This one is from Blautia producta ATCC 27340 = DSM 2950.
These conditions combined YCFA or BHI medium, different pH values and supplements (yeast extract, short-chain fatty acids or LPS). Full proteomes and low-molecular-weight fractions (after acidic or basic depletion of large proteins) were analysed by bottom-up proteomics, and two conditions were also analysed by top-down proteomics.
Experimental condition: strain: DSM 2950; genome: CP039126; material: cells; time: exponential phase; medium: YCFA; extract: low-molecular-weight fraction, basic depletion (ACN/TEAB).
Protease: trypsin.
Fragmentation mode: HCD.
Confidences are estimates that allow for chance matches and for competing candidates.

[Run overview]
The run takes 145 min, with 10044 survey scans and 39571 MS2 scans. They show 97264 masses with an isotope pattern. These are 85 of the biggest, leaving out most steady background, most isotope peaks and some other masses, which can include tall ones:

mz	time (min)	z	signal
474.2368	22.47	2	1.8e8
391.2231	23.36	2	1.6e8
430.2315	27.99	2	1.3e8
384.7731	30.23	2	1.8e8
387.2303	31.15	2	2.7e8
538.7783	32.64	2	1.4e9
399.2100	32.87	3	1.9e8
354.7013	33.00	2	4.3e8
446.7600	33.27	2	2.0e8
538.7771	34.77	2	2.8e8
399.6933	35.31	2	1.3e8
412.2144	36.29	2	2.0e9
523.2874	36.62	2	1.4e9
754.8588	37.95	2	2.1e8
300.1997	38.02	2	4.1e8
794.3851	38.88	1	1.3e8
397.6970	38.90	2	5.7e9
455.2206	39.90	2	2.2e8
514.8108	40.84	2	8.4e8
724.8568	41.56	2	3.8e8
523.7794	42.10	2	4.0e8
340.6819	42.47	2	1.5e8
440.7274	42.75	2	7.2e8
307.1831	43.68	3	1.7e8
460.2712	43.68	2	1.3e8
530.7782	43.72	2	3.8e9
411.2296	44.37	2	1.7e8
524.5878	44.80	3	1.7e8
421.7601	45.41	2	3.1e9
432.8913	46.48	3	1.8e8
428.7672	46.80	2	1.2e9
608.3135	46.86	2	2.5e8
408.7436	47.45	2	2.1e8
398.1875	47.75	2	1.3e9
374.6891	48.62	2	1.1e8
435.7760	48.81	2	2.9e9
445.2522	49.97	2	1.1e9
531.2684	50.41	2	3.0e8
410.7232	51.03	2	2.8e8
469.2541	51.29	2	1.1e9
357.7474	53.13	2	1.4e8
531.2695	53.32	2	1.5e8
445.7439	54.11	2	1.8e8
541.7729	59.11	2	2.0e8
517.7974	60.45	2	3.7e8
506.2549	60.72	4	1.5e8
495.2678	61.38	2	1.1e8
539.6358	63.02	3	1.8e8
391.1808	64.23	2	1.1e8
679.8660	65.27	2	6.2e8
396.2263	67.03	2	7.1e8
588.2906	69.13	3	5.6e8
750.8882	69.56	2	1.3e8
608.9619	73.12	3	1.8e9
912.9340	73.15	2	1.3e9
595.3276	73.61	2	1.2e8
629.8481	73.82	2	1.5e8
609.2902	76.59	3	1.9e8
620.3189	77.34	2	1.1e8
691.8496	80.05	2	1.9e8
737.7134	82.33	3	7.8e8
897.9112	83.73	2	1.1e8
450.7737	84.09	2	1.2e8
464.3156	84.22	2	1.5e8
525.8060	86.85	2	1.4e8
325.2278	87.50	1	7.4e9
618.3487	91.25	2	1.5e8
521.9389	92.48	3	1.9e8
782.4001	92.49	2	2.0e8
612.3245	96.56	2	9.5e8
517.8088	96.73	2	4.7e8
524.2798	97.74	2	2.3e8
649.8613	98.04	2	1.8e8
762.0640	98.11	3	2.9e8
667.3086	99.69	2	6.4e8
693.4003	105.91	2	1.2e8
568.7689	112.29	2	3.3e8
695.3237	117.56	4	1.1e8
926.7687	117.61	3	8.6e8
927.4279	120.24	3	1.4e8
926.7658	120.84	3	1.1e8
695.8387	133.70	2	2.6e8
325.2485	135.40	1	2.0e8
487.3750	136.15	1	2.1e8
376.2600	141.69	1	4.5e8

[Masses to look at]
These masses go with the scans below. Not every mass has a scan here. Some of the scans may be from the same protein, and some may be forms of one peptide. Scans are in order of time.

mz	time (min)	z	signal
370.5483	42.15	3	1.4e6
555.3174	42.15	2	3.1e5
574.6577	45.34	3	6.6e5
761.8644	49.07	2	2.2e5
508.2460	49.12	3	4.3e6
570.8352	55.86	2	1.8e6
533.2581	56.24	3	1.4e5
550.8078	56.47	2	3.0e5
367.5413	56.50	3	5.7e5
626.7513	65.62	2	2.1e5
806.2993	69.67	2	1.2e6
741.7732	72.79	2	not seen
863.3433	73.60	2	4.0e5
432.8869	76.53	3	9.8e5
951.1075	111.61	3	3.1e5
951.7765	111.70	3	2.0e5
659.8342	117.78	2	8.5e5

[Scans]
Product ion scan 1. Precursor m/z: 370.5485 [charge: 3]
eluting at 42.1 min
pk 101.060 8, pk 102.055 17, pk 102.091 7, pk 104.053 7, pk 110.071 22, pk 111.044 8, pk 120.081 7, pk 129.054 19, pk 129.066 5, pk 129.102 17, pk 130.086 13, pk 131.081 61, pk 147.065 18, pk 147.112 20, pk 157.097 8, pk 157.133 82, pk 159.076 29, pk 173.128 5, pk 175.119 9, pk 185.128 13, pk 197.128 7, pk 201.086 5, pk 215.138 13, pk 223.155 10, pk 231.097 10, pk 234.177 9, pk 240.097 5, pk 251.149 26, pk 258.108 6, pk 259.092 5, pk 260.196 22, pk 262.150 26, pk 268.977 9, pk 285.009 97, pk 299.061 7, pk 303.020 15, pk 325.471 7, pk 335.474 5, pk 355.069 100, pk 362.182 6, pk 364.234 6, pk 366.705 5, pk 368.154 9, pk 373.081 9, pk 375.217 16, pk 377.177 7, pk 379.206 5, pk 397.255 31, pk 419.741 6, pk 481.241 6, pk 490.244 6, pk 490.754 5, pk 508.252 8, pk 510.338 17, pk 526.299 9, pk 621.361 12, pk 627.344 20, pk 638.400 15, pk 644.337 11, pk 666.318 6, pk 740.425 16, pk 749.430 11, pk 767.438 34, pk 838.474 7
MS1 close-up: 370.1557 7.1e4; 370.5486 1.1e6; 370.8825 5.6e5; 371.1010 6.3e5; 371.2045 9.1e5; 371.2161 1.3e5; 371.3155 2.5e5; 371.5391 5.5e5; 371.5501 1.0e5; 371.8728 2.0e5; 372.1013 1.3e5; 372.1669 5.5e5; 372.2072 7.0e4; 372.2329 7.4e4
Ranked matches:
1. ALSAEQLHIK, 99%
Ion assignments: 102.055 (imm. E), 110.071 (imm. H), 129.102 (y1-H2O), 130.086 (y1-NH3), 147.112 (y1), 157.133 (a2), 185.128 (b2), 260.196 (y2), 364.234 (internal LHI), 375.217 (y6-H2O++), 379.206 (internal QLH), 397.255 (y3), 419.741 (y7++), 508.252 (internal EQLH), 510.338 (y4), 638.400 (y5), 749.430 (y6-H2O), 767.438 (y6), 838.474 (y7)

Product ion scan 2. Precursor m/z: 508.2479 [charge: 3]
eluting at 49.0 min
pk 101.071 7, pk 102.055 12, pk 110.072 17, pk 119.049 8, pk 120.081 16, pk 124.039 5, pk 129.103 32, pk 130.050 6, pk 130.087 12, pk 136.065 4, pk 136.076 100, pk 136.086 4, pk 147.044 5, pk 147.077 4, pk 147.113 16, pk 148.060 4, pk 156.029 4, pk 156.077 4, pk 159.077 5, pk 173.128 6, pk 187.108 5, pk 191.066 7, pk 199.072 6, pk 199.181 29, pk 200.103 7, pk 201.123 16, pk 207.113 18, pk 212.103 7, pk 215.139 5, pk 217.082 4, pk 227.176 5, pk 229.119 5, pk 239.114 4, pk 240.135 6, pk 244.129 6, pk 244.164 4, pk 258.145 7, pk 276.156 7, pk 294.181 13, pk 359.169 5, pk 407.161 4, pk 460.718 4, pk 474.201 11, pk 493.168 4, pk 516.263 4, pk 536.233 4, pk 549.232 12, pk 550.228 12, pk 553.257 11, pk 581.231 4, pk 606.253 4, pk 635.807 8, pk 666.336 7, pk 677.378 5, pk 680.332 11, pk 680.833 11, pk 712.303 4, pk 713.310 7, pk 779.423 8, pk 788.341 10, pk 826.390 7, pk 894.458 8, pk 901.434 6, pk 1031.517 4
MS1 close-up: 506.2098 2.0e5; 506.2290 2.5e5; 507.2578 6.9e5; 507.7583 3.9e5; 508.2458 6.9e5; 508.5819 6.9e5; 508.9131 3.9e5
Ranked matches:
1. YAQEHDLLNYEK, 90%
Ion assignments: 101.071 (imm. Q), 102.055 (imm. E), 110.072 (imm. H), 129.103 (y1-H2O), 130.087 (y1-NH3), 136.076 (imm. Y), 147.113 (y1), 199.181 (internal LL-CO), 200.103 (internal AQ), 201.123 (internal DL-CO), 207.113 (a2), 227.176 (internal LL), 229.119 (internal DL), 258.145 (y2-H2O), 276.156 (y2), 474.201 (b4-H2O), 516.263 (y8++), 536.233 (y4-NH3), 553.257 (y4), 635.807 (y10-H2O++), 680.332 (y11++), 680.833 (y11++ isotope), 779.423 (y6), 894.458 (y7), 1031.517 (y8)

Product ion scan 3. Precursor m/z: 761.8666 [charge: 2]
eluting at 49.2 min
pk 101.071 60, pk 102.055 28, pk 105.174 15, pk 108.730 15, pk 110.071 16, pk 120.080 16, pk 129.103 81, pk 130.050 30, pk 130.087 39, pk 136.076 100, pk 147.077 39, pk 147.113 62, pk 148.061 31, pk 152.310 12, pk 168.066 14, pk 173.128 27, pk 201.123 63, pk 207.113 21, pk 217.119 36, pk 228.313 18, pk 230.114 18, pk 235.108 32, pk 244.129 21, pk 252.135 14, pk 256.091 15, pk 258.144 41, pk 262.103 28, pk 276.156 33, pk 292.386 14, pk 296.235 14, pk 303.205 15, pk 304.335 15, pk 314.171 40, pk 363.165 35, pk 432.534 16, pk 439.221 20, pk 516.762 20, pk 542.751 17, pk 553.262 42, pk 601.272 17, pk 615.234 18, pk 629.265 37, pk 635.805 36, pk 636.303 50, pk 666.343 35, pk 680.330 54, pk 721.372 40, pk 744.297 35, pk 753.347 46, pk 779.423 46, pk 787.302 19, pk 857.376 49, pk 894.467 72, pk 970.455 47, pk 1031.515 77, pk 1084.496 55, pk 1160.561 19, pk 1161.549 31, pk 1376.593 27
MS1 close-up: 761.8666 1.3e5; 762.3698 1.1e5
The same neutral mass as scan 2, at another charge and at about the same time. Shared peaks include that scan's y1, y2, y4, y6, y7, y8 and y11++.
Ranked matches:
1. YAQEHDLLNYEK, 90%
Ion assignments: 101.071 (imm. Q), 102.055 (imm. E), 110.071 (imm. H), 129.103 (y1-H2O), 130.087 (y1-NH3), 136.076 (imm. Y), 147.113 (y1), 207.113 (a2), 235.108 (b2), 258.144 (y2-H2O), 276.156 (y2), 363.165 (b3), 439.221 (y3), 542.751 (b9++), 553.262 (y4), 601.272 (a5), 629.265 (b5), 635.805 (y10-H2O++), 636.303 (y10-NH3++), 666.343 (y5), 680.330 (y11++), 744.297 (b6), 753.347 (parent-NH3++), 779.423 (y6), 857.376 (b7), 894.467 (y7), 970.455 (b8), 1031.515 (y8), 1084.496 (b9), 1160.561 (y9), 1376.593 (b11)

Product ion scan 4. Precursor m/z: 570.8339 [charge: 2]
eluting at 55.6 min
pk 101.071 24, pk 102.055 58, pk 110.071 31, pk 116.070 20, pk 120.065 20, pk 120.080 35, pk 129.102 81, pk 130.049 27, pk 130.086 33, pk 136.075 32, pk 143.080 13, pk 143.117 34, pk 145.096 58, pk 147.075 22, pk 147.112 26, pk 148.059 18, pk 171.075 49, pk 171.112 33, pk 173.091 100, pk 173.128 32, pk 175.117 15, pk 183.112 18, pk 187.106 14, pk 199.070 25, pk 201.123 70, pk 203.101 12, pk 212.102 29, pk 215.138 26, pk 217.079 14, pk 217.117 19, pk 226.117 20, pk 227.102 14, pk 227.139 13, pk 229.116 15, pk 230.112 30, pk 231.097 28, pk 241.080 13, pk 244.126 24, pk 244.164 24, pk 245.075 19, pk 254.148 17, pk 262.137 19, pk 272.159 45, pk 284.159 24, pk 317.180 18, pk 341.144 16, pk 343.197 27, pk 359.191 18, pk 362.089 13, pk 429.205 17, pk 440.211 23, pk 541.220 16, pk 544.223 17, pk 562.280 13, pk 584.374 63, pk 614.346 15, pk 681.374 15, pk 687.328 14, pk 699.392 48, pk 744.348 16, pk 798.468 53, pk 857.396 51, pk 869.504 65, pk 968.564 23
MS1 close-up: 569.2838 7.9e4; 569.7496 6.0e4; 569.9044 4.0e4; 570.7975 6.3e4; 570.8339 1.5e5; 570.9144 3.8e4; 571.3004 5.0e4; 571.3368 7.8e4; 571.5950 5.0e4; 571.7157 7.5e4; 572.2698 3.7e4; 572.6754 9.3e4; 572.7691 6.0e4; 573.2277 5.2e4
Ranked matches:
1. TAVAVDGPAVIK, 99%
Ion assignments: 129.102 (y1-H2O), 130.086 (y1-NH3), 145.096 (a2), 147.112 (y1), 173.091 (b2), 226.117 (internal GPA), 244.164 (a3), 254.148 (b3-H2O), 272.159 (b3), 341.144 (internal DGPA), 343.197 (b4), 584.374 (y6), 798.468 (y8), 869.504 (y9), 968.564 (y10)

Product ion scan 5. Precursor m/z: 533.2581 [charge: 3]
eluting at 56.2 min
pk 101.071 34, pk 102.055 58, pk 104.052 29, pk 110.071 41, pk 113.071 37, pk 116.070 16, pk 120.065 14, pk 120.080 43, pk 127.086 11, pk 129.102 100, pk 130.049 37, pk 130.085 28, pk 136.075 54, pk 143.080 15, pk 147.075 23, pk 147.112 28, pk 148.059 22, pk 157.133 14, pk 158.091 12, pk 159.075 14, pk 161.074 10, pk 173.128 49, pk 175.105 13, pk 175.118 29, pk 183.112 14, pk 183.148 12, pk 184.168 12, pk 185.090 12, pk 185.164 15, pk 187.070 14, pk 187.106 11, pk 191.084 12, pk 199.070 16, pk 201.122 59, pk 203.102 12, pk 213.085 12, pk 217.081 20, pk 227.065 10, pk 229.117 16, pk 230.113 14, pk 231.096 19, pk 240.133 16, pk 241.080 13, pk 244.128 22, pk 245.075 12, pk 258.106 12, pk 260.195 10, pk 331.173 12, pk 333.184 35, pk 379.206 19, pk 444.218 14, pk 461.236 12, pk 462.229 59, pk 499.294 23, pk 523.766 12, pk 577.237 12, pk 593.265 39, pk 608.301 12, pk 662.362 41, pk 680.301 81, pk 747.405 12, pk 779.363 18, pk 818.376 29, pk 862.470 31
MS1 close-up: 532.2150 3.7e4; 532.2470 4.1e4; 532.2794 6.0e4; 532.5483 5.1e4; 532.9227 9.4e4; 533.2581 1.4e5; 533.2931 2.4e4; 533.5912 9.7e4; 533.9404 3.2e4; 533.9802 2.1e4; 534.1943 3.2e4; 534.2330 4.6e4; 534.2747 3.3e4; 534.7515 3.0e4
Ranked matches:
1. LQHFYEVSMESAR via the M+1 peak, 99%
Ion assignments: 101.071 (imm. Q), 102.055 (imm. E), 104.052 (imm. M), 110.071 (imm. H), 120.080 (imm. F), 136.075 (imm. Y), 158.091 (y1-NH3), 175.118 (y1), 333.184 (y3), 379.206 (b3), 444.218 (y4-H2O), 462.229 (y4), 577.237 (internal HFYE), 593.265 (y5), 680.301 (y6), 779.363 (y7), 818.376 (b6)

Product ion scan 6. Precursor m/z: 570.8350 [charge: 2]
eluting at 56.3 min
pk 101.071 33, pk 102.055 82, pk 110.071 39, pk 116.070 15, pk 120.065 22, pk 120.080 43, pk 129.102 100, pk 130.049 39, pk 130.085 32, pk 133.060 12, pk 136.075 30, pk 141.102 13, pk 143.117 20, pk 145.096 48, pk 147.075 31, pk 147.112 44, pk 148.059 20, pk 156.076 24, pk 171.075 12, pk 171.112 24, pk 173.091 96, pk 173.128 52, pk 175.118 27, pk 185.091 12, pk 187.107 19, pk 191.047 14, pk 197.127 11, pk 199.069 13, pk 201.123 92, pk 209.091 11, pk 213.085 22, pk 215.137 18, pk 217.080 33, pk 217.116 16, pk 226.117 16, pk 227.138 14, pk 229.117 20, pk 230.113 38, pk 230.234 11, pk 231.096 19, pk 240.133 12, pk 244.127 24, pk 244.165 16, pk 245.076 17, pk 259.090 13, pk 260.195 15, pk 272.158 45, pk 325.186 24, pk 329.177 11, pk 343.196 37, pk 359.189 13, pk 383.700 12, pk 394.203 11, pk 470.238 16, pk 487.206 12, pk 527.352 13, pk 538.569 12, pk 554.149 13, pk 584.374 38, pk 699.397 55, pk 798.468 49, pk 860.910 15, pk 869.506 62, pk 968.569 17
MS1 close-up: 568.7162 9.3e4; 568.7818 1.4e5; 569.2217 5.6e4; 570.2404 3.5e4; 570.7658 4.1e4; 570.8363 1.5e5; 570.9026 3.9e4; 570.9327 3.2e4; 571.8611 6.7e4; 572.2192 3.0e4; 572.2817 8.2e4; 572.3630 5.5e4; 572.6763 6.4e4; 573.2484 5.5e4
Same precursor as scan 4. The peaks in common include that scan's b2, b3, b4, y1, y6, y8, y9 and y10.
Ranked matches:
1. TAVAVDGPAVIK, 99%
Ion assignments: 129.102 (y1-H2O), 130.085 (y1-NH3), 145.096 (a2), 147.112 (y1), 173.091 (b2), 226.117 (internal GPA), 244.165 (a3), 260.195 (y2), 272.158 (b3), 325.186 (b4-H2O), 343.196 (b4), 527.352 (y5), 584.374 (y6), 699.397 (y7), 798.468 (y8), 869.506 (y9), 968.569 (y10)

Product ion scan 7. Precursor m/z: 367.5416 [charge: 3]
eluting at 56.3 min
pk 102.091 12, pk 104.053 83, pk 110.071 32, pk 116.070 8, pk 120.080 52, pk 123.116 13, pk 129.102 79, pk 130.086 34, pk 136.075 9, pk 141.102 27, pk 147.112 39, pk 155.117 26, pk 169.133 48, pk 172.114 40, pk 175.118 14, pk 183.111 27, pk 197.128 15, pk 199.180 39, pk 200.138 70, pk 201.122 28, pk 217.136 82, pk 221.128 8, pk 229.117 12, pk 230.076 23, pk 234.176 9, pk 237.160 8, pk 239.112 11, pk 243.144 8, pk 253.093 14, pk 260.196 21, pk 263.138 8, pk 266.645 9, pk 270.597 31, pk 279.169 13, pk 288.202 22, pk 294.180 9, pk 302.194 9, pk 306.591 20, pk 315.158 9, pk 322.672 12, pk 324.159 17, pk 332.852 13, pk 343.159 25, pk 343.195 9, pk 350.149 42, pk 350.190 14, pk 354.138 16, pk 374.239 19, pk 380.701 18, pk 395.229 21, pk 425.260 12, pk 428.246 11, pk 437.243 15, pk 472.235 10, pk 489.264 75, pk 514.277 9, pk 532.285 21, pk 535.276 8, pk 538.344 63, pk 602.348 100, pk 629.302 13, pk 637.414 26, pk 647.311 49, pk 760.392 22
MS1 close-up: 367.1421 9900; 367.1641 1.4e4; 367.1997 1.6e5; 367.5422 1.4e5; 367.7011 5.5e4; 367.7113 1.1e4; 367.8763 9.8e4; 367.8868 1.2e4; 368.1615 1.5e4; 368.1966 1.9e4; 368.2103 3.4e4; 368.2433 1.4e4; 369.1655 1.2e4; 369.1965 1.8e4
Ranked matches:
1. NILIDHTFK, 99%
Ion assignments: 110.071 (imm. H), 120.080 (imm. F), 129.102 (y1-H2O), 130.086 (y1-NH3), 147.112 (y1), 200.138 (a2), 266.645 (y4++), 294.180 (y2), 324.159 (y5++), 354.138 (internal DHT), 380.701 (y6++), 395.229 (y3), 437.243 (y7++), 514.277 (y4-H2O), 532.285 (y4), 629.302 (y5-H2O), 647.311 (y5), 760.392 (y6)

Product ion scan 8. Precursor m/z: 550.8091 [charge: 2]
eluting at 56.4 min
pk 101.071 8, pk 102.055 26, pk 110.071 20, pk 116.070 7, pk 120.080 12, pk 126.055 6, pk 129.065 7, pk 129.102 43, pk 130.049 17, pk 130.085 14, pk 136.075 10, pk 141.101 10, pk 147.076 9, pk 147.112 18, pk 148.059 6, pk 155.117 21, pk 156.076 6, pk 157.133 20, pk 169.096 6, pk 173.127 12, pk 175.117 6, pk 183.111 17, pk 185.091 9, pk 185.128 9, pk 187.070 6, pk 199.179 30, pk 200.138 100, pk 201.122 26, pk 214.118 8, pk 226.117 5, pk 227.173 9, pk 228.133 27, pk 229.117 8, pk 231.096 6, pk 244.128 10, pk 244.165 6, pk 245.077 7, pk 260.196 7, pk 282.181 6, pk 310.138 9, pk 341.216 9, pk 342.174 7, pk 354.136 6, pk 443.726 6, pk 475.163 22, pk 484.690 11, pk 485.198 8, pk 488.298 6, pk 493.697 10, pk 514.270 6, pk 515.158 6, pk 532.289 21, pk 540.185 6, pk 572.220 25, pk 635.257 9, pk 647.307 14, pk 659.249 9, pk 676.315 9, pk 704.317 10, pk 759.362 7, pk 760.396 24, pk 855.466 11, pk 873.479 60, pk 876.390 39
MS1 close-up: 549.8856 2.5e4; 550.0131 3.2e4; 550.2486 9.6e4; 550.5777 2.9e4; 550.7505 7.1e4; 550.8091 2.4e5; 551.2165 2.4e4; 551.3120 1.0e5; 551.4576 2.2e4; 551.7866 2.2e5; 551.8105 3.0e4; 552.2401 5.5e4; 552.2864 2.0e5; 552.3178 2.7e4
Same neutral mass as scan 7, in a different charge state and at about the same time. The peaks in common include scan 7's y1, y4, y5 and y6.
Ranked matches:
1. NILIDHTFK, 99%
Ion assignments: 110.071 (imm. H), 120.080 (imm. F), 129.102 (y1-H2O), 130.085 (y1-NH3), 147.112 (y1), 200.138 (a2), 228.133 (b2), 341.216 (b3), 514.270 (y4-H2O), 532.289 (y4), 647.307 (y5), 760.396 (y6), 855.466 (y7-H2O), 873.479 (y7)

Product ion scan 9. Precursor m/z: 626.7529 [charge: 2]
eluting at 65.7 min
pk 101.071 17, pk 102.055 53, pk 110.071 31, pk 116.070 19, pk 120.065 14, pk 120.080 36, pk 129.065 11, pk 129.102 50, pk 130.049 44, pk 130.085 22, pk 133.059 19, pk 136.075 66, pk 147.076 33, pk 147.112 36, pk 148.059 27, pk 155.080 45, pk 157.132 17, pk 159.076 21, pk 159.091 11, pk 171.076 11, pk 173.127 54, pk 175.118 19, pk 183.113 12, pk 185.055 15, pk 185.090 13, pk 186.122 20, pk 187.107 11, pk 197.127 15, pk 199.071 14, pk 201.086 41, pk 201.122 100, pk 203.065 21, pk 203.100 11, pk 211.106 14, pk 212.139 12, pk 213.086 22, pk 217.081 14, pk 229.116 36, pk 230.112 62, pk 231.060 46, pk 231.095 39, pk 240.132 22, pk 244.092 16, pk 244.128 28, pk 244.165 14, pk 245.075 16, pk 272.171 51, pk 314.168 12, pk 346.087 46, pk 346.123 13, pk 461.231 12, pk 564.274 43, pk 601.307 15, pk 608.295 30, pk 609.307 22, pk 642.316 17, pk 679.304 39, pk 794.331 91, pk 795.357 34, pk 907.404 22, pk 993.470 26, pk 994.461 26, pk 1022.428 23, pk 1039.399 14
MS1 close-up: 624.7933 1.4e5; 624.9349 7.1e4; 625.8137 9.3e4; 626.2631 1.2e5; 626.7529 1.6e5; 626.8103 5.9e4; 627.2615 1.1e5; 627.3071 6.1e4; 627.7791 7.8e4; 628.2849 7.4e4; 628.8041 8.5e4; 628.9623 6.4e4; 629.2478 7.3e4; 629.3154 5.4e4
Ranked matches:
1. DDDLDDYEPR, 99%
Ion assignments: 102.055 (imm. E), 136.075 (imm. Y), 175.118 (y1), 203.065 (a2), 231.060 (b2), 272.171 (y2), 346.087 (b3), 564.274 (y4), 679.304 (y5), 794.331 (y6), 907.404 (y7), 1022.428 (y8)

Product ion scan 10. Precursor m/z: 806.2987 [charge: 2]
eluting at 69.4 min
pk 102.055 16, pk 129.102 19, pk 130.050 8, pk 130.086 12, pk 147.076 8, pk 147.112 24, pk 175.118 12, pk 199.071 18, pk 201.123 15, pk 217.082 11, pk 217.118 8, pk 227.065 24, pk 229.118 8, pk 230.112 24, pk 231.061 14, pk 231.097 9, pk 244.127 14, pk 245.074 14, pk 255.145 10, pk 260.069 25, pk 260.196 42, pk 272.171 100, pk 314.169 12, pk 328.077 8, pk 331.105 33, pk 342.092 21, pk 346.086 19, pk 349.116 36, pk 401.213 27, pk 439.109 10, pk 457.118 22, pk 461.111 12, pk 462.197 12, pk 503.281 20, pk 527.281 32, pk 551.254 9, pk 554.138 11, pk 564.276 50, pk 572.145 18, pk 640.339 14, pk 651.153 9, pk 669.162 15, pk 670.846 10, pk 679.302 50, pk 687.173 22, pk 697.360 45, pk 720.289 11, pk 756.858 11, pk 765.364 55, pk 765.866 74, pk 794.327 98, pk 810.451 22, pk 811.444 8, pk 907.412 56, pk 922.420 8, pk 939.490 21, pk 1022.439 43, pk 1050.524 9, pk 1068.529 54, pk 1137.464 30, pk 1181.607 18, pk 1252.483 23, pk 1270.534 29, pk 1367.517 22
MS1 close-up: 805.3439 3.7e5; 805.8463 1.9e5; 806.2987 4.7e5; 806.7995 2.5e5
Compared with scan 9, this peptide measures about 359.09 Da heavier. The peaks in common include scan 9's y1, y2, y4, y5, y6, y7 and y8.
Ranked matches:
1. EDDDDDLDDYEPR, 99%
Ion assignments: 102.055 (a1), 175.118 (y1), 201.123 (internal DL-CO), 217.082 (a2), 227.065 (b2-H2O), 229.118 (internal DL), 231.061 (internal DD), 245.074 (b2), 255.145 (y2-NH3), 272.171 (y2), 342.092 (b3-H2O), 346.086 (internal DDD), 401.213 (y3), 457.118 (b4-H2O), 461.111 (internal DDDD), 564.276 (y4), 572.145 (b5-H2O), 679.302 (y5), 687.173 (b6-H2O), 794.327 (y6), 907.412 (y7), 1022.439 (y8), 1137.464 (y9), 1252.483 (y10), 1367.517 (y11)

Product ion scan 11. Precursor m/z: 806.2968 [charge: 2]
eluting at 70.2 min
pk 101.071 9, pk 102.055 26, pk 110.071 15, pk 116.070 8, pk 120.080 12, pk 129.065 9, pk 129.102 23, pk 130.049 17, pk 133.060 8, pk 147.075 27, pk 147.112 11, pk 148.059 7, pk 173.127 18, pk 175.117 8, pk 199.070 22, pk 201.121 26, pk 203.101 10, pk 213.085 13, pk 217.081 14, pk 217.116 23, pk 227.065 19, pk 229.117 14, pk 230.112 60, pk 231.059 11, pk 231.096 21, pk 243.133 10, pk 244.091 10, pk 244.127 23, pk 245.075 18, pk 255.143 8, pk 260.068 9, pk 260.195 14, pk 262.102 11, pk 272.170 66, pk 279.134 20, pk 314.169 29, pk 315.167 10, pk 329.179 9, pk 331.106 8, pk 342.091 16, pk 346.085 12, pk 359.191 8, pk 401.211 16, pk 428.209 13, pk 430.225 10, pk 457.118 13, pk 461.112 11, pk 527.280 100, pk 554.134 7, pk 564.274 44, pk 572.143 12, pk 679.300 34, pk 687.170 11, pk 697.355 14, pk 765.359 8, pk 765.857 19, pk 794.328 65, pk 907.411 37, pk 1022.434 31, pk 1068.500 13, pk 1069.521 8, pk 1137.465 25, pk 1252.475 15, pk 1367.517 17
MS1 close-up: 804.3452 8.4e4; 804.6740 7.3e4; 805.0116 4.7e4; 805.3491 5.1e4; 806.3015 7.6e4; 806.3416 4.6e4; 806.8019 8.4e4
The same precursor as scan 10. The peaks in common include scan 10's y4, y5, y6, y7, y8, y9, y10 and y11.
Ranked matches:
1. EDDDDDLDDYEPR, 99%
Ion assignments: 102.055 (a1), 175.117 (y1), 201.121 (internal DL-CO), 217.081 (a2), 227.065 (b2-H2O), 229.117 (internal DL), 231.059 (internal DD), 245.075 (b2), 255.143 (y2-NH3), 272.170 (y2), 342.091 (b3-H2O), 346.085 (internal DDD), 401.211 (y3), 457.118 (b4-H2O), 461.112 (internal DDDD), 564.274 (y4), 572.143 (b5-H2O), 679.300 (y5), 687.170 (b6-H2O), 794.328 (y6), 907.411 (y7), 1022.434 (y8), 1137.465 (y9), 1252.475 (y10), 1367.517 (y11)

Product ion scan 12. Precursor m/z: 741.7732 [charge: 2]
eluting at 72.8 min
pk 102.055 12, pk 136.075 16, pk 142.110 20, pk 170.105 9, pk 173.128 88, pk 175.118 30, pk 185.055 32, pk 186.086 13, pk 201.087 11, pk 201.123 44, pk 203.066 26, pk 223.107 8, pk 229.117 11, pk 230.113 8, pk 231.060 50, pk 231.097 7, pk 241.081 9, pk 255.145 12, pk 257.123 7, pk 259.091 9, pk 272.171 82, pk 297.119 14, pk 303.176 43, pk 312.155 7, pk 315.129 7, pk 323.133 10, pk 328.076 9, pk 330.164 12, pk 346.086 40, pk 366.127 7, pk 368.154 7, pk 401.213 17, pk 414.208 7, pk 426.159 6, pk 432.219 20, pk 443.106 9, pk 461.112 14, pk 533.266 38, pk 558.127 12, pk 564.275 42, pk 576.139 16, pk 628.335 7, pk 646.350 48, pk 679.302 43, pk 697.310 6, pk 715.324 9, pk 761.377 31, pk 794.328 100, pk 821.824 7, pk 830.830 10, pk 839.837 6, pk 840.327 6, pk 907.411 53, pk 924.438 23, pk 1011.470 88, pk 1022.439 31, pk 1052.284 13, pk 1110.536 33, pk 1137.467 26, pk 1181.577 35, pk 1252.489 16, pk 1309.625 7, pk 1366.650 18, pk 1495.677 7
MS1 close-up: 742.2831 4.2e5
Against scan 11, the neutral mass is about 129.05 Da lighter. Recurring here: that scan's y3, y4, y5, y6, y7, y8, y9 and y10.
Ranked matches:
1. DDDDDLDDYEPR, 90%
Ion assignments: 102.055 (imm. E), 136.075 (imm. Y), 175.118 (y1), 201.123 (internal DL-CO), 203.066 (a2), 229.117 (internal DL), 231.060 (b2), 255.145 (y2-NH3), 272.171 (y2), 328.076 (b3-H2O), 346.086 (b3), 401.213 (y3), 443.106 (b4-H2O), 461.112 (b4), 558.127 (b5-H2O), 564.275 (y4), 576.139 (b5), 679.302 (y5), 794.328 (y6), 907.411 (y7), 1022.439 (y8), 1137.467 (y9), 1252.489 (y10)

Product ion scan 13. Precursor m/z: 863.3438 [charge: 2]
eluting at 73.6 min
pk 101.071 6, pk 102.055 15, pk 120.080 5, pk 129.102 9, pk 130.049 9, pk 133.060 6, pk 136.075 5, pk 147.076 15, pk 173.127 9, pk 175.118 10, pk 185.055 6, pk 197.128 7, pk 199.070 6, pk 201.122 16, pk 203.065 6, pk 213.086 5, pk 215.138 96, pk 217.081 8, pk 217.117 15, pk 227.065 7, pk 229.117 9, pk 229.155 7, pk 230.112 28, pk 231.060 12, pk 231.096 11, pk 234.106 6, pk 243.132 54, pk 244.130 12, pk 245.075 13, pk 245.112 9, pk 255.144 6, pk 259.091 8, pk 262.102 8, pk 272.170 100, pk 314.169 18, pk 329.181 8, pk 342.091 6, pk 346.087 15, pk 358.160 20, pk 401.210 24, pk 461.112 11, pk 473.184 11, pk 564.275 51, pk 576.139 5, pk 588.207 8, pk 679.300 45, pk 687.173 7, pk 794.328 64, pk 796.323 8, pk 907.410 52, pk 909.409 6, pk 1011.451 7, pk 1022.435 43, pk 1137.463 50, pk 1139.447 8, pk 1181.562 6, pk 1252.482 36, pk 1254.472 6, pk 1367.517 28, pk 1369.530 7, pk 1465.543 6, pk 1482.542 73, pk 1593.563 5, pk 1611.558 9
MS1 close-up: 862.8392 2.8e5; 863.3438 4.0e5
Ranked matches:
1. LEDDDDDLDDYEPR via the M+1 peak, 99%
Ion assignments: 102.055 (imm. E), 136.075 (imm. Y), 175.118 (y1), 201.122 (internal DL-CO), 203.065 (internal DD-CO), 215.138 (a2), 217.081 (internal ED-CO), 227.065 (internal ED-H2O), 229.117 (internal DL), 231.060 (internal DD), 243.132 (b2), 245.075 (internal ED), 255.144 (y2-NH3), 272.170 (y2), 346.087 (internal DDD), 358.160 (b3), 401.210 (y3), 461.112 (internal DDDD), 473.184 (b4), 564.275 (y4), 588.207 (b5), 679.300 (y5), 794.328 (y6), 907.410 (y7), 1022.435 (y8), 1137.463 (y9), 1252.482 (y10), 1367.517 (y11), 1482.542 (y12), 1593.563 (y13-H2O)

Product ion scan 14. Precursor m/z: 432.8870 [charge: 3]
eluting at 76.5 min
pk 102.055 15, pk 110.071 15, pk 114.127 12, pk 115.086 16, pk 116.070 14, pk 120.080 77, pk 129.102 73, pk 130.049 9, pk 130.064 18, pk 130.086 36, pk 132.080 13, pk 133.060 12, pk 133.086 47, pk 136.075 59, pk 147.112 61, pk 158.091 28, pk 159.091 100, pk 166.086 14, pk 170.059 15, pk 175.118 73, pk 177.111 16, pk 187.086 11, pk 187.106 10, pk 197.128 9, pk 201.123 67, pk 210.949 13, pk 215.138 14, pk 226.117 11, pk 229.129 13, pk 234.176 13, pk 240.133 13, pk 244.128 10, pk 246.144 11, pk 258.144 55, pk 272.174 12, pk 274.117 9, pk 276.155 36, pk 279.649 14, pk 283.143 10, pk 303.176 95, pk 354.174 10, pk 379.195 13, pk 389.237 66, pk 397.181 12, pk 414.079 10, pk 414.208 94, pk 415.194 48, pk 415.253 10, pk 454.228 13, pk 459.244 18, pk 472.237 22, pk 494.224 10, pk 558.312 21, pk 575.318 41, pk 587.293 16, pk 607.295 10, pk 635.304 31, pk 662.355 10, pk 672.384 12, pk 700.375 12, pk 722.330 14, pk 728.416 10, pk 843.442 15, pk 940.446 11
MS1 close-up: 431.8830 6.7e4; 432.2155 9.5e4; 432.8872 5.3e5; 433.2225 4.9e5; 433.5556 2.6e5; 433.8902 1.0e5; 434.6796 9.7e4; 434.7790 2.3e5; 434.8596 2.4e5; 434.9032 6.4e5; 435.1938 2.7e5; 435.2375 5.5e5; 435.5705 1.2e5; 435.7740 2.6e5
Ranked matches:
1. DLKDYSWLEK, 99%
Ion assignments: 102.055 (imm. E), 129.102 (y1-H2O), 130.086 (y1-NH3), 136.075 (imm. Y), 147.112 (y1), 159.091 (imm. W), 201.123 (a2), 258.144 (y2-H2O), 276.155 (y2), 279.649 (y4-NH3++), 389.237 (y3), 454.228 (b4-H2O), 472.237 (b4), 494.224 (internal KDYS), 575.318 (y4), 635.304 (b5), 662.355 (y5), 722.330 (b6), 940.446 (y7)

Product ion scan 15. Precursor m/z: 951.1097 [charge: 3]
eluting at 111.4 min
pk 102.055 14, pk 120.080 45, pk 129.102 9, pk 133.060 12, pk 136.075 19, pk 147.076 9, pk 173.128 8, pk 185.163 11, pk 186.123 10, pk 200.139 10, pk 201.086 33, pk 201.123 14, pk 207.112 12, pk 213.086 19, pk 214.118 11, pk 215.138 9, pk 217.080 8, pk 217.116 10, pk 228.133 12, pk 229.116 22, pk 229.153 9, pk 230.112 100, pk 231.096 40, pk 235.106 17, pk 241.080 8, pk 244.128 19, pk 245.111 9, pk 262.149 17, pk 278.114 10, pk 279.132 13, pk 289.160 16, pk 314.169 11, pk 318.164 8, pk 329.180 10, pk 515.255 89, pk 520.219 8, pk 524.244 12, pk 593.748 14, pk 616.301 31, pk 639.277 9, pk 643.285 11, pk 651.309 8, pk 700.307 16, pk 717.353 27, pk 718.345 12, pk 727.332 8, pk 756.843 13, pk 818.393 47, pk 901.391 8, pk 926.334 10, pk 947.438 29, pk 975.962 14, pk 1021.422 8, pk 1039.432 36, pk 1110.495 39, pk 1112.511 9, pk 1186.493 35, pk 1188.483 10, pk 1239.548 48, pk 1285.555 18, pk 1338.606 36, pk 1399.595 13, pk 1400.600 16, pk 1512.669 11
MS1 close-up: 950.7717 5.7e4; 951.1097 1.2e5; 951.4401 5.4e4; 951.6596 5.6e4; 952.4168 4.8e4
Ranked matches:
1. GSHEIDGDDLFVNIVEYETTTPENR via the M+1 peak, 99%
Ion assignments: 102.055 (imm. E), 120.080 (imm. F), 136.075 (imm. Y), 186.123 (internal VN-CO), 200.139 (internal NI-CO), 201.123 (internal ID-CO), 213.086 (internal ET-H2O), 214.118 (internal VN), 228.133 (internal NI), 229.116 (internal ID), 231.096 (internal ET), 289.160 (y2), 515.255 (y4), 520.219 (b10++), 524.244 (b5), 593.748 (b11++), 616.301 (y5), 639.277 (b6), 643.285 (b12++), 700.307 (b13++), 717.353 (y6), 756.843 (b14++), 818.393 (y7), 926.334 (b9), 947.438 (y8), 1021.422 (b10-H2O), 1039.432 (b10), 1110.495 (y9), 1186.493 (b11), 1239.548 (y10), 1285.555 (b12), 1338.606 (y11), 1399.595 (b13), 1400.600 (b13 isotope), 1512.669 (b14)

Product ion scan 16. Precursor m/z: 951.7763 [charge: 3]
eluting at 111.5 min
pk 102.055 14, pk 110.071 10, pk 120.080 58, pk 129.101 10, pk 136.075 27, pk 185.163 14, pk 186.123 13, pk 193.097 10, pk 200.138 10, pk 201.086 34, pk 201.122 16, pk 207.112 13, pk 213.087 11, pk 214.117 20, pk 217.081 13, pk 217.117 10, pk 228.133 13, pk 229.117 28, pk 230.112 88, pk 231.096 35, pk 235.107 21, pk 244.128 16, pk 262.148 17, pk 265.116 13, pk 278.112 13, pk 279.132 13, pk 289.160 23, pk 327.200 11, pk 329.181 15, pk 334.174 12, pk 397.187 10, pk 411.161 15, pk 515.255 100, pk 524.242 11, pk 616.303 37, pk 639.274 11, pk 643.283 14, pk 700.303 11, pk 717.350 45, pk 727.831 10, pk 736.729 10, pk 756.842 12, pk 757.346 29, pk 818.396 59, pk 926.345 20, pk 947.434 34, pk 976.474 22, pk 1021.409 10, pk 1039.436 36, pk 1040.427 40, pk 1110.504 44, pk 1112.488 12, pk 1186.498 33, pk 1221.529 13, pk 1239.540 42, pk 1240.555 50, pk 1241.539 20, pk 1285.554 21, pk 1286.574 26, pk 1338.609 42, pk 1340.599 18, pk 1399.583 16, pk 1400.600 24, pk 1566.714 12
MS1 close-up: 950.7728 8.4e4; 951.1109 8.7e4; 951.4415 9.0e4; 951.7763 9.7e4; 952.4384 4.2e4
Ranked matches:
1. GSHEIDGDDLFVNIVEYETTTPENR via the M+3 peak, 95%
Ion assignments: 102.055 (imm. E), 110.071 (imm. H), 120.080 (imm. F), 136.075 (imm. Y), 186.123 (internal VN-CO), 200.138 (internal NI-CO), 201.122 (internal ID-CO), 213.087 (internal ET-H2O), 214.117 (internal VN), 228.133 (internal NI), 229.117 (internal ID), 231.096 (internal ET), 289.160 (y2), 327.200 (internal VNI), 411.161 (b4), 515.255 (y4), 524.242 (b5), 616.303 (y5), 639.274 (b6), 643.283 (b12++), 700.303 (b13++), 717.350 (y6), 756.842 (b14++), 757.346 (b14++ isotope), 818.396 (y7), 926.345 (b9), 947.434 (y8), 1021.409 (b10-H2O), 1039.436 (b10), 1110.504 (y9), 1186.498 (b11), 1221.529 (y10-H2O), 1239.540 (y10), 1285.554 (b12), 1338.609 (y11), 1399.583 (b13)

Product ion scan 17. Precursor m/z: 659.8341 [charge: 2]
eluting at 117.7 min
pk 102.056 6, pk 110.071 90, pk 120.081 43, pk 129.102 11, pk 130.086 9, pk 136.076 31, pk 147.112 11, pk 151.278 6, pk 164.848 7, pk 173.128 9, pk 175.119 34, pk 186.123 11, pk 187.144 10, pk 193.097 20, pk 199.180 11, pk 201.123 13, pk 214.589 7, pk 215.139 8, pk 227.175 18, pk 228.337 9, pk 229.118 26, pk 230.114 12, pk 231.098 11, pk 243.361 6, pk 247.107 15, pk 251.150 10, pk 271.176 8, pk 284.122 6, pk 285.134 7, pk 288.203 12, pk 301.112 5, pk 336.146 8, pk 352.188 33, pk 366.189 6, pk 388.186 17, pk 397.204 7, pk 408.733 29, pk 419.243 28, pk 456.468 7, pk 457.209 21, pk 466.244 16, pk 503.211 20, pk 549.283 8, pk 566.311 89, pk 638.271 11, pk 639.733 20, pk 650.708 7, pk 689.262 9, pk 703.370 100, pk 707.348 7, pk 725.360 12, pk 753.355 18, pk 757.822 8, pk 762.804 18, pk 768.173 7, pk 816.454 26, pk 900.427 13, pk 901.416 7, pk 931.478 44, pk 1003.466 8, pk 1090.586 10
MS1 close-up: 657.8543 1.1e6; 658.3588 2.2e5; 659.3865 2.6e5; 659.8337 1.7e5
Ranked matches:
1. [Gln->pyro-Glu]-QYLDLHFMLR, 99%
Ion assignments: 110.071 (imm. H), 120.081 (imm. F), 136.076 (imm. Y), 175.119 (y1), 201.123 (internal LD-CO), 229.118 (internal LD), 247.107 (a2), 251.150 (internal LH), 271.176 (y2-NH3), 285.134 (internal HF), 288.203 (y2), 352.188 (y5++), 388.186 (b3), 408.733 (y6++), 419.243 (y3), 466.244 (y7++), 503.211 (b4), 549.283 (y4-NH3), 566.311 (y4), 703.370 (y5), 725.360 (a6), 753.355 (b6), 816.454 (y6), 900.427 (b7), 931.478 (y7)

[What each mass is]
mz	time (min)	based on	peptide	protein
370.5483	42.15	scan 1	ALSAEQLHIK	Archaeal/vacuolar-type H+-ATPase subunit E (A0ABX6JC41)
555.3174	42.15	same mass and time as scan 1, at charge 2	ALSAEQLHIK	Archaeal/vacuolar-type H+-ATPase subunit E (A0ABX6JC41)
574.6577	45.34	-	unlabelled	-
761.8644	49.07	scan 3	YAQEHDLLNYEK	DUF386 domain-containing protein (A0ABX6J9E3)
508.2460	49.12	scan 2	YAQEHDLLNYEK	DUF386 domain-containing protein (A0ABX6J9E3)
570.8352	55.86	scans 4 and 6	TAVAVDGPAVIK	DUF386 domain-containing protein (A0ABX6J9E3)
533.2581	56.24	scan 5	LQHFYEVSMESAR via the M+1 peak	Archaeal/vacuolar-type H+-ATPase subunit E (A0ABX6JC41)
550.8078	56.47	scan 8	NILIDHTFK	Archaeal/vacuolar-type H+-ATPase subunit E (A0ABX6JC41)
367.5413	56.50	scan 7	NILIDHTFK	Archaeal/vacuolar-type H+-ATPase subunit E (A0ABX6JC41)
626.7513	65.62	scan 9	DDDLDDYEPR	sepF
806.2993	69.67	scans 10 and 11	EDDDDDLDDYEPR	sepF
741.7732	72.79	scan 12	DDDDDLDDYEPR	sepF
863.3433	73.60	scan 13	LEDDDDDLDDYEPR via the M+1 peak	sepF
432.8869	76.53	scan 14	DLKDYSWLEK	DUF386 domain-containing protein (A0ABX6J9E3)
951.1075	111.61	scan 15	GSHEIDGDDLFVNIVEYETTTPENR via the M+1 peak	DUF386 domain-containing protein (A0ABX6J9E3)
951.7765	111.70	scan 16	GSHEIDGDDLFVNIVEYETTTPENR via the M+3 peak	DUF386 domain-containing protein (A0ABX6J9E3)
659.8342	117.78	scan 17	[Gln->pyro-Glu]-QYLDLHFMLR	DUF386 domain-containing protein (A0ABX6J9E3)

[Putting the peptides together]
- Scans 1, 5, 7 and 8: 3 peptides of Archaeal/vacuolar-type H+-ATPase subunit E (GXM18_13070, A0ABX6JC41). These scans cover residues 7-19, 66-75 and 168-176 of its 195 residues.
- Scans 2, 3, 4, 6, 14, 15, 16 and 17: 5 peptides of DUF386 domain-containing protein (GXM18_15280, A0ABX6J9E3). These scans cover residues 8-17, 25-61, 68-77 and 130-141 of its 150 residues.
- Scans 9, 10, 11, 12 and 13: 4 peptides of Cell division protein SepF (sepF, A0ABX6J765). These scans cover residues 44-57 of its 200 residues.